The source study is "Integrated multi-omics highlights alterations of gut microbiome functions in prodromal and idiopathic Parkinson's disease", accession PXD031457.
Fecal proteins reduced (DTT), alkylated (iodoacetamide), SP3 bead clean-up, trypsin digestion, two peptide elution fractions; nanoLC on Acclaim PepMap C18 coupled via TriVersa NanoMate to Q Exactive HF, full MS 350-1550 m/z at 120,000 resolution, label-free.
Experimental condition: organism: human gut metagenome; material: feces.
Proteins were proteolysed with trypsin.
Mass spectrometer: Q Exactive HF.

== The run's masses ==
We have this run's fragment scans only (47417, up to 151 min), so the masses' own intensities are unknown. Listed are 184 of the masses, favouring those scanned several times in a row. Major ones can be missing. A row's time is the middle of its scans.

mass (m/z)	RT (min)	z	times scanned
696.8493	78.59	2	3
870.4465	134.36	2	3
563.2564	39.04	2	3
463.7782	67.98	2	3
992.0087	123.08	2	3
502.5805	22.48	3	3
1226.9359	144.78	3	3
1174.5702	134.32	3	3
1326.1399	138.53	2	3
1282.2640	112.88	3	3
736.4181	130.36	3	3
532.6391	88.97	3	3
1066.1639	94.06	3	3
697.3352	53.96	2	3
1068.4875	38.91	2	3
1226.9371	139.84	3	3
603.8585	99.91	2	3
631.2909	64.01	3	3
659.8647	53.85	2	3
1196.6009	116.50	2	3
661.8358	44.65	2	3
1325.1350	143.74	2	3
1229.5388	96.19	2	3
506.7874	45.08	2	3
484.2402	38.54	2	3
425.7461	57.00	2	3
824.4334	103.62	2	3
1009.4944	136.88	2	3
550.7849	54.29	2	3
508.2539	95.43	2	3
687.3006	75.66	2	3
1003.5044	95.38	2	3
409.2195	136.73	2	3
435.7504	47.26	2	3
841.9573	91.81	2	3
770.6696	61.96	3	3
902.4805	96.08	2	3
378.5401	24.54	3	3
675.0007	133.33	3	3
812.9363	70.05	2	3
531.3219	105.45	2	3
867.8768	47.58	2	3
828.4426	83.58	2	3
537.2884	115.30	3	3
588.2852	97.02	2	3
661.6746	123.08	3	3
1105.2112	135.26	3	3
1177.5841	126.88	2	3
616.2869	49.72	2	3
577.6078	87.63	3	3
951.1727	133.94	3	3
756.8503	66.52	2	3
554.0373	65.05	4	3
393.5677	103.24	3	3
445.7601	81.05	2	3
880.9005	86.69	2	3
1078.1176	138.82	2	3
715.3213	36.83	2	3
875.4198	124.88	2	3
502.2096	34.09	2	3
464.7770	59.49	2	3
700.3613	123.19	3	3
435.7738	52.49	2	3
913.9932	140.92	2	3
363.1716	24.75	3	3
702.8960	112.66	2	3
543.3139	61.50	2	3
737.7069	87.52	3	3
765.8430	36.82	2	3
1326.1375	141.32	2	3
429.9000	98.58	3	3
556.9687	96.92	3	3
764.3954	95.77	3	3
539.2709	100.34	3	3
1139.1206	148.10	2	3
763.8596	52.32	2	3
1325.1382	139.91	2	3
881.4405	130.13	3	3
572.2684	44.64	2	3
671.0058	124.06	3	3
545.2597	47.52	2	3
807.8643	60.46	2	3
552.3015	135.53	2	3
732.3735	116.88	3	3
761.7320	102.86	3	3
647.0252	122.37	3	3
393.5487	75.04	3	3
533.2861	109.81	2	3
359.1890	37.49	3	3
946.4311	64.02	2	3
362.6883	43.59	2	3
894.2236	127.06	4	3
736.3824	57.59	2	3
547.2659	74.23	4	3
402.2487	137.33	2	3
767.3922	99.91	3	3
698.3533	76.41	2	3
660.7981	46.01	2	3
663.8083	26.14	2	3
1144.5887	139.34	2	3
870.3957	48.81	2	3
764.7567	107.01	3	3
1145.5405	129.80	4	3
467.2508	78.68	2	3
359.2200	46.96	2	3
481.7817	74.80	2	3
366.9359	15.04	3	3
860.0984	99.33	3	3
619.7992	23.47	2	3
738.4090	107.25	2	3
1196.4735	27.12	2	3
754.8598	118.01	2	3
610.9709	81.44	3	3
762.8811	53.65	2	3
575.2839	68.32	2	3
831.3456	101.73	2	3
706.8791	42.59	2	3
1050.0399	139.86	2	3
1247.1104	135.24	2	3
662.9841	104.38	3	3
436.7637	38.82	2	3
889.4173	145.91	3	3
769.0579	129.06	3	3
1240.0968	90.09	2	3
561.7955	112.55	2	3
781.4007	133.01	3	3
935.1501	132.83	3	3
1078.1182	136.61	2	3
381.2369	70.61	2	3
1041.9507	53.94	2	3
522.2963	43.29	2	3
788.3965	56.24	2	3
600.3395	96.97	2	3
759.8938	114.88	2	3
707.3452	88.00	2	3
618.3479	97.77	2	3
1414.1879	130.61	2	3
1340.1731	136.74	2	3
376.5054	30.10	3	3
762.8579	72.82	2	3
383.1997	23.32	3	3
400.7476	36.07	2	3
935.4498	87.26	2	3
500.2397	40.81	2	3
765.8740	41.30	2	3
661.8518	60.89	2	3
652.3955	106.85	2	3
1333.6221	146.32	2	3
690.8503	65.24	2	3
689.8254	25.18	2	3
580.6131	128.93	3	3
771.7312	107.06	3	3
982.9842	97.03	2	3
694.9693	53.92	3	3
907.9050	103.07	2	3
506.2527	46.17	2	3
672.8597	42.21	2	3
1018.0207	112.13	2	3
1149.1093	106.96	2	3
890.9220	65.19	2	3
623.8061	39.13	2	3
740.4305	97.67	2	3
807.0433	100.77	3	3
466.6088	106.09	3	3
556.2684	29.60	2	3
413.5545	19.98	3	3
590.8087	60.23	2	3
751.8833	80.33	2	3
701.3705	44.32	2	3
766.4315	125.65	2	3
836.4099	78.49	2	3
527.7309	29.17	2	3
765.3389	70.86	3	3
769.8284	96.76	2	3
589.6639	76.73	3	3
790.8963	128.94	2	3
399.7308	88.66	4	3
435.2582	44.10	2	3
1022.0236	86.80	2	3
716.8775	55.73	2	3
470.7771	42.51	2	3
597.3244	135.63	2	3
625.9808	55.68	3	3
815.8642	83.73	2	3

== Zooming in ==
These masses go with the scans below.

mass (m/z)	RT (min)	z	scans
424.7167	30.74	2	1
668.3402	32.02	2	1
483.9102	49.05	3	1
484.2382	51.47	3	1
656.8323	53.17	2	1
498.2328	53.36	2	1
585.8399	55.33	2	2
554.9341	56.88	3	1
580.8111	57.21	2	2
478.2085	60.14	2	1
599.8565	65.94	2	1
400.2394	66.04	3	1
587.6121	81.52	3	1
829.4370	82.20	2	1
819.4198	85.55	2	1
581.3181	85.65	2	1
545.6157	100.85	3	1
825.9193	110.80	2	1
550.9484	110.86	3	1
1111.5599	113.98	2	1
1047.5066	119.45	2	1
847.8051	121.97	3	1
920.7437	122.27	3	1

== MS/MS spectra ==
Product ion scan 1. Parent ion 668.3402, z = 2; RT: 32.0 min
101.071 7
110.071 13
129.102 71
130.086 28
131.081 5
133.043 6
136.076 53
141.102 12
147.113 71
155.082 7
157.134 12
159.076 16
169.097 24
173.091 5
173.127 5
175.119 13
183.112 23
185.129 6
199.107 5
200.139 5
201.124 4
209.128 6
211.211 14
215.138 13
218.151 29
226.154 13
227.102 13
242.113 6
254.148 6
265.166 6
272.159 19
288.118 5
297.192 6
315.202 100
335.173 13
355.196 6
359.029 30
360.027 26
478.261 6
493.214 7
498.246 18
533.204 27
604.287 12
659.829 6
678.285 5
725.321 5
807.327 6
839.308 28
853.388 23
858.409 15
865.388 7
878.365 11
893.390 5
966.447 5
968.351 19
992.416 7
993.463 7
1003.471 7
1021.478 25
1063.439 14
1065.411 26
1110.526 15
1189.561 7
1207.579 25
Sequence: KPGSIGAC(+57.02)SYPAK - 99%
Fragment assignments: 129.102 y1-H2O, 130.086 y1-NH3, 133.043 immonium C(cam), 136.076 immonium Y, 141.102 internal-PA-CO, 147.113 y1, 155.082 internal-PG, 169.097 internal-PA, 200.139 y2-H2O, 201.124 y2-NH3, 209.128 b2-NH3, 218.151 y2, 226.154 b2, 242.113 internal-PGS, 265.166 b3-H2O, 297.192 y3-H2O, 315.202 y3, 355.196 internal-PGSI, 478.261 y4, 604.287 y12 2+, 659.829 parent-NH3 2+, 725.321 y6, 853.388 y8, 858.409 b9, 1003.471 b10-H2O, 1021.478 b10, 1110.526 y11, 1189.561 b12, 1207.579 y12

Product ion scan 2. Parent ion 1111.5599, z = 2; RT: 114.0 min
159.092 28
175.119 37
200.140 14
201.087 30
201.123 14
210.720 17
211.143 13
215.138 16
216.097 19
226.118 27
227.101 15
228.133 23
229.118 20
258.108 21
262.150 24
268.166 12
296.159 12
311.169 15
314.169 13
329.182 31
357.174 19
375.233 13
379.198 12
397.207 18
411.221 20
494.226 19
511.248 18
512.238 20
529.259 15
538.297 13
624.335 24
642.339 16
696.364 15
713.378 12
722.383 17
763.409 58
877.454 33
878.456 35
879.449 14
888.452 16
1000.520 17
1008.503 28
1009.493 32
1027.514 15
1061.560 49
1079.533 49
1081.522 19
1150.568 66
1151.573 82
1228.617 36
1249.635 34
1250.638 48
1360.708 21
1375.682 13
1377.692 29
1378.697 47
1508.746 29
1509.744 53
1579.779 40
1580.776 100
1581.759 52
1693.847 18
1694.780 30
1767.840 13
Sequence: EAITNIAMQVAAMNPQYISR selected as M+1 - 99%
Fragment assignments: 175.119 y1, 201.087 b2, 262.150 y2, 296.159 b3-H2O, 311.169 internal-ITN-H2O, 314.169 b3, 329.182 internal-ITN, 375.233 y3, 397.207 b4-H2O, 511.248 b5-H2O, 512.238 b5-NH3, 529.259 b5, 538.297 y4, 624.335 b6-H2O, 642.339 b6, 696.364 b7-NH3, 713.378 b7, 763.409 y6, 877.454 y7, 878.456 y7 13C, 1008.503 y8, 1079.533 y9, 1150.568 y10, 1151.573 y10 13C, 1249.635 y11, 1250.638 y11 13C, 1377.692 y12, 1378.697 y12 13C, 1508.746 y13, 1509.744 y13 13C, 1579.779 y14, 1580.776 y14 13C

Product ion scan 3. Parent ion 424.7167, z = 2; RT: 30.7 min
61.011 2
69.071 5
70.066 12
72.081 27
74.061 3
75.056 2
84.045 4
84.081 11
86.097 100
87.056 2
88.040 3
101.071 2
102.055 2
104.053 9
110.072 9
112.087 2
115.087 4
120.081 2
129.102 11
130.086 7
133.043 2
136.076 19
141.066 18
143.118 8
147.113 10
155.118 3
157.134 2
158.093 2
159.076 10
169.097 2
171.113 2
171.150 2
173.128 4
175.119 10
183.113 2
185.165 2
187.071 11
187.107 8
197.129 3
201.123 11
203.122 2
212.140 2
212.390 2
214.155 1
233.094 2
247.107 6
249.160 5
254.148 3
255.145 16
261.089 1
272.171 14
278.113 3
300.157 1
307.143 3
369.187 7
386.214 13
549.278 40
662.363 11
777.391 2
Sequence: ADLYNPR - 99%
Fragment assignments: 70.066 immonium P, 86.097 immonium L/I, 87.056 immonium N, 88.040 immonium D, 112.087 immonium R-NH3, 136.076 immonium Y, 158.093 y1-NH3, 159.076 a2, 175.119 y1, 187.071 b2, 255.145 y2-NH3, 272.171 y2, 278.113 internal-YN, 300.157 b3, 369.187 y3-NH3, 386.214 y3, 549.278 y4, 662.363 y5, 777.391 y6

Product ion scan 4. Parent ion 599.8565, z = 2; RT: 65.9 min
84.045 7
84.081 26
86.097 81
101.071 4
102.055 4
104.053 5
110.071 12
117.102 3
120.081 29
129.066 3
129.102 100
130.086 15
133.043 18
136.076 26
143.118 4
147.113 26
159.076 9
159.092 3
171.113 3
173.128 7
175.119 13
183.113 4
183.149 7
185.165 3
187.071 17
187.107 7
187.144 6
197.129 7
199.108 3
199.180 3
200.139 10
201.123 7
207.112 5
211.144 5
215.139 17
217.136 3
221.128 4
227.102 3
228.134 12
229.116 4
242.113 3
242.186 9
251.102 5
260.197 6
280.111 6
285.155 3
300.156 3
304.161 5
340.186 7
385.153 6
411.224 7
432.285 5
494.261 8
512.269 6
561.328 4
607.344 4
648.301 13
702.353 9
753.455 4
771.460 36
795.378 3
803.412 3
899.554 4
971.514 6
Sequence: DALKPIEATLK - 99%
Fragment assignments: 84.045 immonium E-H2O, 84.081 immonium K-NH3, 86.097 immonium L/I, 102.055 immonium E, 129.102 y1-H2O, 130.086 y1-NH3, 147.113 y1, 159.076 a2, 187.071 b2, 242.186 y2-H2O, 260.197 y2, 300.156 b3, 340.186 internal-PIE, 411.224 b4-NH3, 432.285 y4, 512.269 internal-PIEAT, 561.328 y5, 753.455 y7-H2O, 771.460 y7, 899.554 y8

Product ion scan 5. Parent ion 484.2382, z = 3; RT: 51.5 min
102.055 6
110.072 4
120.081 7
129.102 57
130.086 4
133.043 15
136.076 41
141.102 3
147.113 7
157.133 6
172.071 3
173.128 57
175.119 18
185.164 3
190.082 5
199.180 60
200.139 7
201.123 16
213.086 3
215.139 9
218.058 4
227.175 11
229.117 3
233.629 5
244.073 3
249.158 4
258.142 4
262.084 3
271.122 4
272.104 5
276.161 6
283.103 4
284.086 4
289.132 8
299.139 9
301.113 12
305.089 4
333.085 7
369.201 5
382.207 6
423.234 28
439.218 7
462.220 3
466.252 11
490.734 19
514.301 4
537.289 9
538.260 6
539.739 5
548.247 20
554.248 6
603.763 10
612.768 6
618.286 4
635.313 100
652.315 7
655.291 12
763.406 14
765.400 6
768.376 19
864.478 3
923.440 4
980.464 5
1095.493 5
Sequence: LLEN(+0.98)GC(+57.02)KPDFTR - 99%
Fragment assignments: 102.055 immonium E, 120.081 immonium F, 133.043 immonium C(cam), 175.119 y1, 199.180 a2, 213.086 internal-PD, 218.058 internal-GC(+57.02), 227.175 b2, 289.132 internal-C(+57.02)K, 333.085 internal-N(+0.98)GC(+57.02), 382.207 y6 2+, 423.234 y3, 462.220 y7 2+, 490.734 y8 2+, 538.260 y4, 539.739 y9-NH3 2+, 548.247 y9 2+, 603.763 y10-H2O 2+, 612.768 y10 2+, 618.286 y5-NH3, 635.313 y5, 763.406 y6, 923.440 y7, 980.464 y8, 1095.493 y9

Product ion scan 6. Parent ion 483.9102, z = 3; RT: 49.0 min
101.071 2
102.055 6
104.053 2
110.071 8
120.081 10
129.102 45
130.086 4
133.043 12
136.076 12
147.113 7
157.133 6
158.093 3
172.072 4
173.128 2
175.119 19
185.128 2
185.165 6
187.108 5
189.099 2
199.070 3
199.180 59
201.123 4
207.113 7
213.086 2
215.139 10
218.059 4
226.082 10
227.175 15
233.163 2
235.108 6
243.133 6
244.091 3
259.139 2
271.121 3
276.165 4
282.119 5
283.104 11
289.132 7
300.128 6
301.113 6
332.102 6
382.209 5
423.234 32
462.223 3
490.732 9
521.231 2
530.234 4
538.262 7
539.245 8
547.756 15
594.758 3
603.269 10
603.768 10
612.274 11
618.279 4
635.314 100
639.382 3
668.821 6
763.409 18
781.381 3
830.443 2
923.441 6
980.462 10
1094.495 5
Relative to scan 5, the neutral mass is about 0.98 Da lighter. Shared peaks include scan 5's y4, y5, y6, y6 2+, y7, y7 2+, y8 and y8 2+. Moved by the same mass, divided by the ion's charge: scan 5's y9 to 1094.495, y9 2+ to 547.756, y10 2+ to 612.274.
Sequence: LLENGC(+57.02)KPDFTR - 99%
Fragment assignments: 102.055 immonium E, 120.081 immonium F, 133.043 immonium C(cam), 158.093 y1-NH3, 172.072 internal-NG, 175.119 y1, 199.180 a2, 213.086 internal-PD, 215.139 internal-LE-CO, 218.059 internal-GC(+57.02), 226.082 internal-EN-H2O, 227.175 b2, 243.133 internal-LE, 244.091 internal-EN, 259.139 y2-NH3, 276.165 y2, 283.104 internal-ENG-H2O, 289.132 internal-C(+57.02)K, 301.113 internal-ENG, 332.102 internal-NGC(+57.02), 382.209 y6 2+, 423.234 y3, 462.223 y7 2+, 490.732 y8 2+, 521.231 y4-NH3, 538.262 y4, 539.245 y9-NH3 2+, 547.756 y9 2+, 603.269 y10-H2O 2+, 603.768 y10-NH3 2+, 612.274 y10 2+, 635.314 y5, 668.821 y11 2+, 763.409 y6, 923.441 y7, 980.462 y8, 1094.495 y9

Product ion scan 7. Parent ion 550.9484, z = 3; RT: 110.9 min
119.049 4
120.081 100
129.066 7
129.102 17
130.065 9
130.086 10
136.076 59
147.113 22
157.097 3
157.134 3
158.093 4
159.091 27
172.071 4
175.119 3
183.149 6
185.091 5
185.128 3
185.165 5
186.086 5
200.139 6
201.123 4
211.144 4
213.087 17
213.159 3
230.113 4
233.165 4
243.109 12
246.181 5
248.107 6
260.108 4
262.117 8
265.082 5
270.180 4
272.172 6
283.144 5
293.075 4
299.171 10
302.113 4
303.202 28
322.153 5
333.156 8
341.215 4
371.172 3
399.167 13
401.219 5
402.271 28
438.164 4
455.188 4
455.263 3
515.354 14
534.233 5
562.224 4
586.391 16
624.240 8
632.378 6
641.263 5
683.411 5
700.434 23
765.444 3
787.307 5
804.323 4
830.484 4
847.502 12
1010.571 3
Sequence: AGNPDWYFNALVGVK - 99%
Fragment assignments: 120.081 immonium F, 129.066 b2, 129.102 y1-H2O, 130.086 y1-NH3, 136.076 immonium Y, 147.113 y1, 157.097 internal-VG, 157.134 internal-AL-CO, 158.093 internal-NA-CO, 159.091 immonium W, 172.071 internal-GN, 185.091 internal-PD-CO, 185.128 internal-AL, 185.165 internal-LV-CO, 186.086 internal-NA, 213.087 internal-PD, 213.159 internal-LV, 243.109 b3, 246.181 y2, 262.117 internal-FN, 270.180 internal-LVG, 299.171 internal-NAL, 302.113 internal-DW, 303.202 y3, 322.153 b4-H2O, 333.156 internal-FNA, 399.167 internal-PDW, 402.271 y4, 438.164 b5-NH3, 455.188 b5, 515.354 y5, 586.391 y6, 624.240 b6-NH3, 641.263 b6, 683.411 y7-NH3, 700.434 y7, 787.307 b7-NH3, 804.323 b7, 847.502 y8, 1010.571 y9

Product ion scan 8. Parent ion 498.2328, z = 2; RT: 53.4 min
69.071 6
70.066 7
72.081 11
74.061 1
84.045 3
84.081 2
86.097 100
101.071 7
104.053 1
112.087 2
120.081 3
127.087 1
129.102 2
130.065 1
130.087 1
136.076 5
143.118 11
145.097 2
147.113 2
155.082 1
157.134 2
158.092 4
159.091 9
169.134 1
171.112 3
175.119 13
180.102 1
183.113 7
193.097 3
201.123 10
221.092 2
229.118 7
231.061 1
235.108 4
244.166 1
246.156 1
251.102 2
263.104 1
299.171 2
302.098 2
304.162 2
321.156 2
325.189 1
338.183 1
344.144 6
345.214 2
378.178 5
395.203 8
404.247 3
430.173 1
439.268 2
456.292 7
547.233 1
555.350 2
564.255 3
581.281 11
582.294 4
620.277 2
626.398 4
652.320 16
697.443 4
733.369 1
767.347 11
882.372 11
Sequence: IDDAWGYR - 99%
Fragment assignments: 86.097 immonium L/I, 112.087 immonium R-NH3, 136.076 immonium Y, 158.092 y1-NH3, 159.091 immonium W, 175.119 y1, 193.097 internal-GY-CO, 201.123 a2, 221.092 internal-GY, 229.118 b2, 231.061 internal-DD, 302.098 internal-DDA, 321.156 y2-NH3, 338.183 y2, 344.144 b3, 378.178 y3-NH3, 395.203 y3, 430.173 internal-DAWG, 564.255 y4-NH3, 581.281 y4, 652.320 y5, 767.347 y6, 882.372 y7

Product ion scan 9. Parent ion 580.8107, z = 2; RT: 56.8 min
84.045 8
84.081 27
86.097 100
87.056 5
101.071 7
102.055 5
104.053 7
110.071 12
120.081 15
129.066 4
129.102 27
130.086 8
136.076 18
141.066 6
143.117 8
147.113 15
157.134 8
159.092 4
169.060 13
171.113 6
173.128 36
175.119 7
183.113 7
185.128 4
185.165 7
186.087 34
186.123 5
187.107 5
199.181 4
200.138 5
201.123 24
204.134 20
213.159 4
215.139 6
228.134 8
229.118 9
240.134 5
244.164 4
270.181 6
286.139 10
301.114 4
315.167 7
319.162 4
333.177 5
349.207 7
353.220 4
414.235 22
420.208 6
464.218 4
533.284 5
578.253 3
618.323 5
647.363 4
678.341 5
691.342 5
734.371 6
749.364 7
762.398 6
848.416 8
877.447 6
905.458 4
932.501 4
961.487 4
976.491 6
Sequence: IDGLDANITTK - 99%
Fragment assignments: 84.081 immonium K-NH3, 86.097 immonium L/I, 87.056 immonium N, 129.102 y1-H2O, 130.086 y1-NH3, 147.113 y1, 201.123 a2, 229.118 b2, 286.139 b3, 301.114 internal-DAN, 349.207 y3, 762.398 y7, 932.501 y9

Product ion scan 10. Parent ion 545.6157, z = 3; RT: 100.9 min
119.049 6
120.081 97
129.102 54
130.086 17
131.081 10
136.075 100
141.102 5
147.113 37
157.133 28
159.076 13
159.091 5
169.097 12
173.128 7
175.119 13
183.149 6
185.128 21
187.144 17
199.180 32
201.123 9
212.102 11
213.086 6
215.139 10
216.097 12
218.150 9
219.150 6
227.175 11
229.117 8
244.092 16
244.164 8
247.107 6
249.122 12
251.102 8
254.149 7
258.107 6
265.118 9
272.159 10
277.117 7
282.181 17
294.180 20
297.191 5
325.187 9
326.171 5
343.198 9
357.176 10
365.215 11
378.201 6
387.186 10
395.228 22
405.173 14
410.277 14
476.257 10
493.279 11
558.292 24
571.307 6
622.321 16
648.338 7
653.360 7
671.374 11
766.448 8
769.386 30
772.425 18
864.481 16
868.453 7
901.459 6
Sequence: LASALDYETLYTFK - 99%
Fragment assignments: 120.081 immonium F, 129.102 y1-H2O, 130.086 y1-NH3, 131.081 internal-AS-CO, 136.075 immonium Y, 147.113 y1, 157.133 a2, 159.076 internal-AS, 185.128 b2, 187.144 internal-TL-CO, 201.123 internal-LD-CO, 215.139 internal-TL, 229.117 internal-LD, 244.164 a3, 247.107 internal-YT-H2O, 249.122 internal-TF, 254.149 b3-H2O, 265.118 internal-YT, 272.159 b3, 294.180 y2, 325.187 b4-H2O, 343.198 b4, 378.201 y3-NH3, 387.186 internal-SALD, 395.228 y3, 558.292 y4, 571.307 b6, 653.360 y5-H2O, 671.374 y5, 772.425 y6, 901.459 y7
Probable co-eluting peptide: NELKPALVFEQFAK, charge 3, m/z 545.30; its peaks: 218.150 y2, 244.092 b2, 357.176 b3, 365.215 y3, 493.279 y4, 622.321 y5, 766.448 b7, 769.386 y6, 868.453 y7

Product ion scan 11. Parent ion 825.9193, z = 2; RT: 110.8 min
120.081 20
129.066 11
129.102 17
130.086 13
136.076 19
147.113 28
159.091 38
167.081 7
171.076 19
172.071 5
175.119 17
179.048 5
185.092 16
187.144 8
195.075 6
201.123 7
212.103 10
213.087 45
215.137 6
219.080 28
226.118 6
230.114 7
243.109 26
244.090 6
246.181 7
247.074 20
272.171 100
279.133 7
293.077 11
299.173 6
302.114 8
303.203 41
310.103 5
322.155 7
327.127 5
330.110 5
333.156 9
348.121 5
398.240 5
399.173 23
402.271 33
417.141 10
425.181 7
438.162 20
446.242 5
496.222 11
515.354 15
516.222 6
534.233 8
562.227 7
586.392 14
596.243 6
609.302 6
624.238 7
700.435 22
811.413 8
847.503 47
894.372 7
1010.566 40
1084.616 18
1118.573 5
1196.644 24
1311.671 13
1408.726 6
Same neutral mass as scan 7, in a different charge state and at about the same time. Shared peaks include scan 7's y2, y3, y4, y5, y6, y7, y8 and y9.
Sequence: AGNPDWYFNALVGVK - 99%
Fragment assignments: 120.081 immonium F, 129.066 b2, 129.102 y1-H2O, 130.086 y1-NH3, 136.076 immonium Y, 147.113 y1, 159.091 immonium W, 172.071 internal-GN, 185.092 internal-PD-CO, 212.103 internal-NP, 213.087 internal-PD, 243.109 b3, 246.181 y2, 299.173 internal-NAL, 302.114 internal-DW, 303.203 y3, 327.127 internal-NPD, 333.156 internal-FNA, 398.240 internal-NALV, 402.271 y4, 425.181 internal-YFN, 438.162 b5-NH3, 446.242 internal-FNAL, 496.222 internal-YFNA, 515.354 y5, 562.227 internal-PDWY, 586.392 y6, 624.238 b6-NH3, 700.435 y7, 847.503 y8, 1010.566 y9, 1196.644 y10, 1311.671 y11, 1408.726 y12

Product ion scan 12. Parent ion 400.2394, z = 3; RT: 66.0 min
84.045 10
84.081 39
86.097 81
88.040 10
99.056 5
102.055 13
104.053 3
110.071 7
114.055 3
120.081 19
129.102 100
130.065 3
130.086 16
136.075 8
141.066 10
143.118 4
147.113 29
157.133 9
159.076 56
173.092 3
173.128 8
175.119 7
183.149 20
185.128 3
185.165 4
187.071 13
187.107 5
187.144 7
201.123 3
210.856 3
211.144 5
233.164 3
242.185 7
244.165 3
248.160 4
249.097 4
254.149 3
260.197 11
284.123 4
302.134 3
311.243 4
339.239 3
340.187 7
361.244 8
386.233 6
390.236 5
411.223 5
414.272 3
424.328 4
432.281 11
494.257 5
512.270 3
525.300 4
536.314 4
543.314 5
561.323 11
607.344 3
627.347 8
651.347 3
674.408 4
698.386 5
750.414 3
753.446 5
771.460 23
Same neutral mass as scan 4, in a different charge state and at about the same time. Shared peaks include that scan's b2, y1, y2, y4, y5 and y7.
Sequence: DALKPIEATLK - 99%
Fragment assignments: 84.045 immonium E-H2O, 84.081 immonium K-NH3, 86.097 immonium L/I, 88.040 a1, 102.055 immonium E, 129.102 y1-H2O, 130.086 y1-NH3, 147.113 y1, 157.133 internal-AL-CO, 159.076 a2, 173.092 internal-AT, 183.149 internal-PI-CO, 185.128 internal-AL, 187.071 b2, 211.144 internal-PI, 242.185 y2-H2O, 254.149 b5-H2O 2+, 260.197 y2, 284.123 internal-EAT-H2O, 302.134 internal-EAT, 339.239 internal-LKP, 340.187 internal-PIE, 361.244 y3, 386.233 y7 2+, 411.223 b4-NH3, 414.272 y4-H2O, 432.281 y4, 512.270 internal-PIEAT, 525.300 b5, 543.314 y5-H2O, 561.323 y5, 674.408 y6, 753.446 y7-H2O, 771.460 y7

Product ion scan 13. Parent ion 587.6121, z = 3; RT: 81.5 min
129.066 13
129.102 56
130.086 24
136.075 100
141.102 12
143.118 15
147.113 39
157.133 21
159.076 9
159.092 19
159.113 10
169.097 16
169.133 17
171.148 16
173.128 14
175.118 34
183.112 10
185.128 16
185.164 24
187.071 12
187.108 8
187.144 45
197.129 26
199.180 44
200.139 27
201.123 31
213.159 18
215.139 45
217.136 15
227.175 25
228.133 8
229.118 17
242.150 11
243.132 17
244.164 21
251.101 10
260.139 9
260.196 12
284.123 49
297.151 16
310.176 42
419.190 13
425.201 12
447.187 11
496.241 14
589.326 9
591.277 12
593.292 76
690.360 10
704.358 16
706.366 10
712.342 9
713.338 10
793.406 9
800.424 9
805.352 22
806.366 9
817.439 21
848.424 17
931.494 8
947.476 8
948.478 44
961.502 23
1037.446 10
Sequence: KLDMMGEYSLPADYK - 99%
Fragment assignments: 129.102 y1-H2O, 130.086 y1-NH3, 136.075 immonium Y, 147.113 y1, 284.123 internal-PAD, 297.151 y5 2+, 310.176 y2, 425.201 y3, 447.187 internal-PADY, 496.241 y4, 593.292 y5, 706.366 y6, 793.406 y7, 805.352 b7, 1037.446 b9-H2O

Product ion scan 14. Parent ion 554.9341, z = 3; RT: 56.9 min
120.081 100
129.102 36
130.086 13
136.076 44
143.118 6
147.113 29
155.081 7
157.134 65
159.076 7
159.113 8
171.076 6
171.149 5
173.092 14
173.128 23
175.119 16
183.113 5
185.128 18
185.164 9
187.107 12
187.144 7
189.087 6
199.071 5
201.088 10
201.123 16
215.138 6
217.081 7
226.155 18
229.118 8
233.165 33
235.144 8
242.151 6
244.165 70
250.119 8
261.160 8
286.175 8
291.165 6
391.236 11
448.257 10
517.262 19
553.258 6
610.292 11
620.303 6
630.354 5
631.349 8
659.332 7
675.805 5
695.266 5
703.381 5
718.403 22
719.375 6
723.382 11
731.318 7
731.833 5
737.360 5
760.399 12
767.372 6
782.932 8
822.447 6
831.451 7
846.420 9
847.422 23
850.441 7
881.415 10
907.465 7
Sequence: ALQSGTSHNFGDGFPK - 99%
Fragment assignments: 120.081 immonium F, 129.102 y1-H2O, 130.086 y1-NH3, 147.113 y1, 157.134 a2, 185.128 b2, 226.155 y2-H2O, 244.165 y2, 391.236 y3, 448.257 y4, 553.258 y10 2+, 620.303 y6, 675.805 y13 2+, 731.318 y14-NH3 2+, 767.372 y7, 881.415 y8

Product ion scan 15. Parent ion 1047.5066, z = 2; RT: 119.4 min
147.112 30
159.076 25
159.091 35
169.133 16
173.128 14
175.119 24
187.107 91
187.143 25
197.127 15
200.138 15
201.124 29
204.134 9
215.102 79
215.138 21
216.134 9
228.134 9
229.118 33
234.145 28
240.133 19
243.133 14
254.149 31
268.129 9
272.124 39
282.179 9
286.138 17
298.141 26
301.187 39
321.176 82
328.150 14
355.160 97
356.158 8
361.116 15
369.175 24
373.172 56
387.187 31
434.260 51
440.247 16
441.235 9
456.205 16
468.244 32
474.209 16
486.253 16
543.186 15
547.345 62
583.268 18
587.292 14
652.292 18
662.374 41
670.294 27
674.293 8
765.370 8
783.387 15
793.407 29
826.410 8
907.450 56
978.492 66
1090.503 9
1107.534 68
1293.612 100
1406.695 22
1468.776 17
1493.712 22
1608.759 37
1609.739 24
Sequence: DVGTIDSLWEANMDLLSSK - 99%
Fragment assignments: 147.112 y1, 159.076 internal-GT, 159.091 immonium W, 173.128 internal-SL-CO, 187.107 a2, 187.143 internal-TI-CO, 197.127 internal-TI-H2O, 201.124 internal-SL, 215.102 b2, 215.138 internal-TI, 216.134 y2-H2O, 229.118 internal-ID, 234.145 y2, 272.124 b3, 321.176 y3, 355.160 b4-H2O, 361.116 internal-NMD, 373.172 b4, 387.187 internal-GTID, 434.260 y4, 468.244 b5-H2O, 486.253 b5, 547.345 y5, 583.268 b6-H2O, 662.374 y6, 783.387 b8-H2O, 793.407 y7, 907.450 y8, 978.492 y9, 1090.503 y10-NH3, 1107.534 y10, 1293.612 y11, 1406.695 y12, 1493.712 y13, 1608.759 y14

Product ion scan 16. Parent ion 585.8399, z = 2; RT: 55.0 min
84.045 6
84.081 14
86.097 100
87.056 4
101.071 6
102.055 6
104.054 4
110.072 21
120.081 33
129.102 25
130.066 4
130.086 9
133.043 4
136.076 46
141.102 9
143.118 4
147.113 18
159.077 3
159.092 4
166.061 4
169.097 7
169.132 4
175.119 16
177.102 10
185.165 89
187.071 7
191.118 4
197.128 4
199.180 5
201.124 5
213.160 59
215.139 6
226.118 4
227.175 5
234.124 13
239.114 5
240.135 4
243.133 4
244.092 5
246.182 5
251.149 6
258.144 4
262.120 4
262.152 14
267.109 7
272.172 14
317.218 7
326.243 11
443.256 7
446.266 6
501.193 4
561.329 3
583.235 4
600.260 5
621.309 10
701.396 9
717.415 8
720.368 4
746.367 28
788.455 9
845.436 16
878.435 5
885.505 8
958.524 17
Sequence: VILVGNEEAVK - 99%
Fragment assignments: 84.045 immonium E-H2O, 84.081 immonium K-NH3, 86.097 immonium L/I, 87.056 immonium N, 102.055 immonium E, 129.102 y1-H2O, 130.086 y1-NH3, 147.113 y1, 185.165 a2, 199.180 internal-IL-CO, 213.160 b2, 227.175 internal-IL, 244.092 internal-NE, 246.182 y2, 317.218 y3, 326.243 b3, 746.367 y7, 845.436 y8, 958.524 y9

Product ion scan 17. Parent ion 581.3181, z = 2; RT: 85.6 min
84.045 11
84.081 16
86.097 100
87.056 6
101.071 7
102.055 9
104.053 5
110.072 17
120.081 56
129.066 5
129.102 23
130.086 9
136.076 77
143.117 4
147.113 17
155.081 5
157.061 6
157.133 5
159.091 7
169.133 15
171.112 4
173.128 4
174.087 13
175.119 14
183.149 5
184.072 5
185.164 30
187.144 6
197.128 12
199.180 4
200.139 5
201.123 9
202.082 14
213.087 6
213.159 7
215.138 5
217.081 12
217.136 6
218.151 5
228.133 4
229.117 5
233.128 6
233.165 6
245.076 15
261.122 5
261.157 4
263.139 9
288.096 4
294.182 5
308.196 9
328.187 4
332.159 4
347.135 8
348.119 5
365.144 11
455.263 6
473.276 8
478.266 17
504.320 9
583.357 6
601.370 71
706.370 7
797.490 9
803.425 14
Sequence: NSYPVPPIFK - 85%; else something else - 15%
Fragment assignments: 84.081 immonium K-NH3, 86.097 immonium L/I, 87.056 a1, 120.081 immonium F, 129.102 y1-H2O, 130.086 y1-NH3, 136.076 immonium Y, 147.113 y1, 169.133 internal-PV-CO, 174.087 a2, 184.072 b2-H2O, 197.128 internal-PV, 202.082 b2, 233.128 internal-YP-CO, 261.122 internal-YP, 294.182 y2, 308.196 internal-PPI, 347.135 b3-H2O, 348.119 b3-NH3, 365.144 b3, 455.263 internal-PPIF, 504.320 y4, 601.370 y5, 797.490 y7

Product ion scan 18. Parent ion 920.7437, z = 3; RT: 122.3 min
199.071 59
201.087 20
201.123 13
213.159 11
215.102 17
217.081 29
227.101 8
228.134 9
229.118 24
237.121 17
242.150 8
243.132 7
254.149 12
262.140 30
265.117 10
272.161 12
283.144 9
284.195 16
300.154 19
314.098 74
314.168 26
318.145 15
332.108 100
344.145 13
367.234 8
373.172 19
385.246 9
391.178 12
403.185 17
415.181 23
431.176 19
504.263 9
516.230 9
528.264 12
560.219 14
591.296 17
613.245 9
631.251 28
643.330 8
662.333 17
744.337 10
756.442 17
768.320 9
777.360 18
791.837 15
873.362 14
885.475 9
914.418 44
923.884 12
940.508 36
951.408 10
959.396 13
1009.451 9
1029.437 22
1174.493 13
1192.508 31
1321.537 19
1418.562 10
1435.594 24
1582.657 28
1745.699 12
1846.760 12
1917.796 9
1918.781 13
Sequence: DTDVEALVATYFNEYDHDASLEDK - 99%
Fragment assignments: 199.071 b2-H2O, 201.087 internal-EA, 201.123 internal-SL, 213.159 internal-LV, 215.102 internal-DV, 217.081 b2, 229.118 internal-VE, 237.121 internal-TY-CO, 243.132 internal-LE, 254.149 internal-VAT-H2O, 262.140 y2, 265.117 internal-TY, 272.161 internal-VAT, 284.195 internal-ALV, 300.154 internal-VEA, 314.098 b3-H2O, 314.168 internal-EAL, 332.108 b3, 344.145 internal-DVE, 373.172 y3-H2O, 391.178 y3, 415.181 internal-DVEA, 431.176 b4, 504.263 y4, 560.219 b5, 591.296 y5, 613.245 b6-H2O, 631.251 b6, 662.333 y6, 744.337 b7, 777.360 y7, 791.837 y13 2+, 873.362 y14 2+, 914.418 y8, 923.884 y15 2+, 959.396 y16 2+, 1029.437 y9, 1174.493 y10-H2O, 1192.508 y10, 1321.537 y11, 1418.562 y12-NH3, 1435.594 y12, 1582.657 y13, 1745.699 y14, 1846.760 y15, 1917.796 y16

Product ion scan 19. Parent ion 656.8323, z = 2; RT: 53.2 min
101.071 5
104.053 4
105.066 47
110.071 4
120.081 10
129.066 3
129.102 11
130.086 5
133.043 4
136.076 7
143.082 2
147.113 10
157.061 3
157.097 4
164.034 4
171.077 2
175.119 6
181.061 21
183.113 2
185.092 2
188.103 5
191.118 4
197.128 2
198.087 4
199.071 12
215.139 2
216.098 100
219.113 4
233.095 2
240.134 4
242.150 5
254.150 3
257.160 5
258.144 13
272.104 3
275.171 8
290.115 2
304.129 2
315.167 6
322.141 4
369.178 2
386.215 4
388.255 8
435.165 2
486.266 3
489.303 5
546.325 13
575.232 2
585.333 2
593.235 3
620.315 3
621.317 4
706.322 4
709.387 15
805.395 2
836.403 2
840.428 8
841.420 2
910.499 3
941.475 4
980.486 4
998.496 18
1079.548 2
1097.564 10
Sequence: SQVGTMYGTLQK - 99%
Fragment assignments: 101.071 immonium Q, 104.053 immonium M, 129.102 y1-H2O, 130.086 y1-NH3, 136.076 immonium Y, 147.113 y1, 157.097 internal-VG, 188.103 a2, 197.128 internal-TL-H2O, 198.087 b2-H2O, 199.071 b2-NH3, 215.139 internal-TL, 216.098 b2, 233.095 internal-TM, 242.150 internal-LQ, 257.160 y2-H2O, 258.144 y2-NH3, 272.104 internal-GTM-H2O, 275.171 y2, 290.115 internal-GTM, 304.129 internal-YGT-H2O, 315.167 b3, 322.141 internal-YGT, 388.255 y3, 489.303 y4, 546.325 y5, 709.387 y6, 840.428 y7, 941.475 y8, 980.486 y9-H2O, 998.496 y9, 1079.548 y10-H2O, 1097.564 y10

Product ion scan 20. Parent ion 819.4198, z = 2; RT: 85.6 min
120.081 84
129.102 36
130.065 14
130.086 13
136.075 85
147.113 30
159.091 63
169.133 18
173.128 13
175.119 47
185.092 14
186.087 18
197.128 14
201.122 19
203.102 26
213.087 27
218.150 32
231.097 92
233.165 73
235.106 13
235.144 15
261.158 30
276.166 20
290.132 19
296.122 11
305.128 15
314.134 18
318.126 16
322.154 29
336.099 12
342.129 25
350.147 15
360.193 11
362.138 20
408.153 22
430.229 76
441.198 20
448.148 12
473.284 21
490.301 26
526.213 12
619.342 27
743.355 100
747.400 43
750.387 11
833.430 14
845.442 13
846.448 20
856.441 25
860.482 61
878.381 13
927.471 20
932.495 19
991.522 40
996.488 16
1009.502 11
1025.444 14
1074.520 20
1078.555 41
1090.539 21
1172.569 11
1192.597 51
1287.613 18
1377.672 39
Sequence: LFGQNSMLQETITR - 99%
Fragment assignments: 120.081 immonium F, 175.119 y1, 233.165 a2, 261.158 b2, 276.166 y2, 490.301 y4, 619.342 y5, 747.400 y6, 860.482 y7, 991.522 y8, 1078.555 y9, 1192.597 y10, 1377.672 y12

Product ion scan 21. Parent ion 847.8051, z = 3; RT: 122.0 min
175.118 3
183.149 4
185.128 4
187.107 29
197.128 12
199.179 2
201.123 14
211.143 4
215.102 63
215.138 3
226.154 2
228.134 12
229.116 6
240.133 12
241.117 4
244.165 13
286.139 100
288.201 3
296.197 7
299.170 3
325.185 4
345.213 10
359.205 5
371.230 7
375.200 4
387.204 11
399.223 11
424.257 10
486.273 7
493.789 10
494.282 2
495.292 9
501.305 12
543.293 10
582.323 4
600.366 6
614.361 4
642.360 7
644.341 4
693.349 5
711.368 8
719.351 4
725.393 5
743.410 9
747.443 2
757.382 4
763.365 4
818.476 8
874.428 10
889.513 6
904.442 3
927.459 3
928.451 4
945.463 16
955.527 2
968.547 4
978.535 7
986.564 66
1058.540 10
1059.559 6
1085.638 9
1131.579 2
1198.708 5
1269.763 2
Sequence: DVAIPVVQASEYALVPAAFVGVTPK - 99%
Fragment assignments: 183.149 internal-IP-CO, 185.128 internal-AI, 187.107 a2, 197.128 internal-PV, 201.123 internal-VT, 211.143 internal-IP, 215.102 b2, 226.154 y2-H2O, 228.134 internal-VQ, 240.133 internal-PAA, 244.165 y2, 286.139 b3, 296.197 internal-PVV, 299.170 internal-VQA, 345.213 y3, 371.230 a4, 375.200 internal-AFVG, 387.204 internal-PAAF, 399.223 b4, 424.257 internal-PVVQ, 486.273 internal-PAAFV, 493.789 y10 2+, 495.292 internal-PVVQA, 501.305 y5, 543.293 internal-PAAFVG, 582.323 internal-PVVQAS, 600.366 y6, 747.443 y7, 818.476 y8, 889.513 y9, 968.547 y10-H2O, 986.564 y10, 1085.638 y11, 1198.708 y12, 1269.763 y13

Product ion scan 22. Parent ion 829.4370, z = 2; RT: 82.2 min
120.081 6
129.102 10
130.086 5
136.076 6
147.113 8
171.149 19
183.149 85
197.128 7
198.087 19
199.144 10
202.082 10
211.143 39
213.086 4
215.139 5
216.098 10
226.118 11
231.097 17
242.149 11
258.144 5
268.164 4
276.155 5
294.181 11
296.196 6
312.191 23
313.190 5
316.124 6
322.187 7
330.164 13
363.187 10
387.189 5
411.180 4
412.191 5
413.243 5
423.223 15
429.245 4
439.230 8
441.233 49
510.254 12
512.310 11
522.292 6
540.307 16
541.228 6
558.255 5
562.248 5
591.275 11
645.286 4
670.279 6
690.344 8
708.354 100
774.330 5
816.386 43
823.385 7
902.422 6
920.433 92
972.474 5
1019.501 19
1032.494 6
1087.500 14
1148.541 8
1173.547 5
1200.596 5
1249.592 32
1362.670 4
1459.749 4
Sequence: VVPITEVPDPTFSEK - 98%
Fragment assignments: 120.081 immonium F, 129.102 y1-H2O, 130.086 y1-NH3, 147.113 y1, 171.149 a2, 183.149 internal-PI-CO, 197.128 internal-VP, 199.144 b2, 211.143 internal-PI, 213.086 internal-PD, 215.139 internal-IT, 231.097 internal-TE, 258.144 y2-H2O, 276.155 y2, 294.181 internal-PIT-H2O, 296.196 b3, 312.191 internal-PIT, 330.164 internal-TEV, 363.187 y3, 412.191 y7 2+, 441.233 internal-PITE, 510.254 y4, 558.255 internal-PDPTF, 562.248 internal-PTFSE, 645.286 internal-PDPTFS, 690.344 y6-H2O, 708.354 y6, 823.385 y7, 902.422 y8-H2O, 920.433 y8, 1019.501 y9, 1148.541 y10, 1249.592 y11, 1362.670 y12

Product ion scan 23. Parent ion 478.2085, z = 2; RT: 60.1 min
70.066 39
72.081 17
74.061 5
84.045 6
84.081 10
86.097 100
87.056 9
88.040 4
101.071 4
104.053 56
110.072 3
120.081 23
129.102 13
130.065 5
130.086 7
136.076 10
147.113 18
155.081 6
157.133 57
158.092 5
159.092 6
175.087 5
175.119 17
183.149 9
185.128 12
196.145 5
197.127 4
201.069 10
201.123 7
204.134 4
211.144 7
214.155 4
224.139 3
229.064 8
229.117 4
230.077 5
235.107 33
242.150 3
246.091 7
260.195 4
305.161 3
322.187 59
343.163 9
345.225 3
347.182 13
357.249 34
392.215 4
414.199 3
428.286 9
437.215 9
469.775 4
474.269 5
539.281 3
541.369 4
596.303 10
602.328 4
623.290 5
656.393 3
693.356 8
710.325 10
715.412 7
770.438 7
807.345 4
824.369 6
Sequence: MNSWDFR - 99%
Fragment assignments: 87.056 immonium N, 88.040 immonium D, 104.053 immonium M, 120.081 immonium F, 158.092 y1-NH3, 159.092 immonium W, 175.119 y1, 229.064 b2-NH3, 246.091 b2, 305.161 y2-NH3, 322.187 y2, 437.215 y3, 623.290 y4, 710.325 y5, 807.345 y6-NH3, 824.369 y6

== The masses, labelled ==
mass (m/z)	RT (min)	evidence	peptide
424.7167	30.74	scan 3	ADLYNPR
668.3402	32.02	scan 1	KPGSIGAC(+57.02)SYPAK
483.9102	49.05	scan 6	LLENGC(+57.02)KPDFTR
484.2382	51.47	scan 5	LLEN(+0.98)GC(+57.02)KPDFTR
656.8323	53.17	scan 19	SQVGTMYGTLQK
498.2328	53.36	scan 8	IDDAWGYR
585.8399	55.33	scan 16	VILVGNEEAVK
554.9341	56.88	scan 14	ALQSGTSHNFGDGFPK
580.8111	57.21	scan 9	IDGLDANITTK
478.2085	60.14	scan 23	MNSWDFR
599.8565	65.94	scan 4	DALKPIEATLK
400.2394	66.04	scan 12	DALKPIEATLK
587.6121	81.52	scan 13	KLDMMGEYSLPADYK
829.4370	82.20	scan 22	VVPITEVPDPTFSEK
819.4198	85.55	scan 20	LFGQNSMLQETITR
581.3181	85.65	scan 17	NSYPVPPIFK
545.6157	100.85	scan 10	LASALDYETLYTFK
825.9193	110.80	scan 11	AGNPDWYFNALVGVK
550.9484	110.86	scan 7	AGNPDWYFNALVGVK
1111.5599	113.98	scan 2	EAITNIAMQVAAMNPQYISR selected as M+1
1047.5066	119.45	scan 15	DVGTIDSLWEANMDLLSSK
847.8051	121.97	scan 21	DVAIPVVQASEYALVPAAFVGVTPK
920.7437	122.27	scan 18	DTDVEALVATYFNEYDHDASLEDK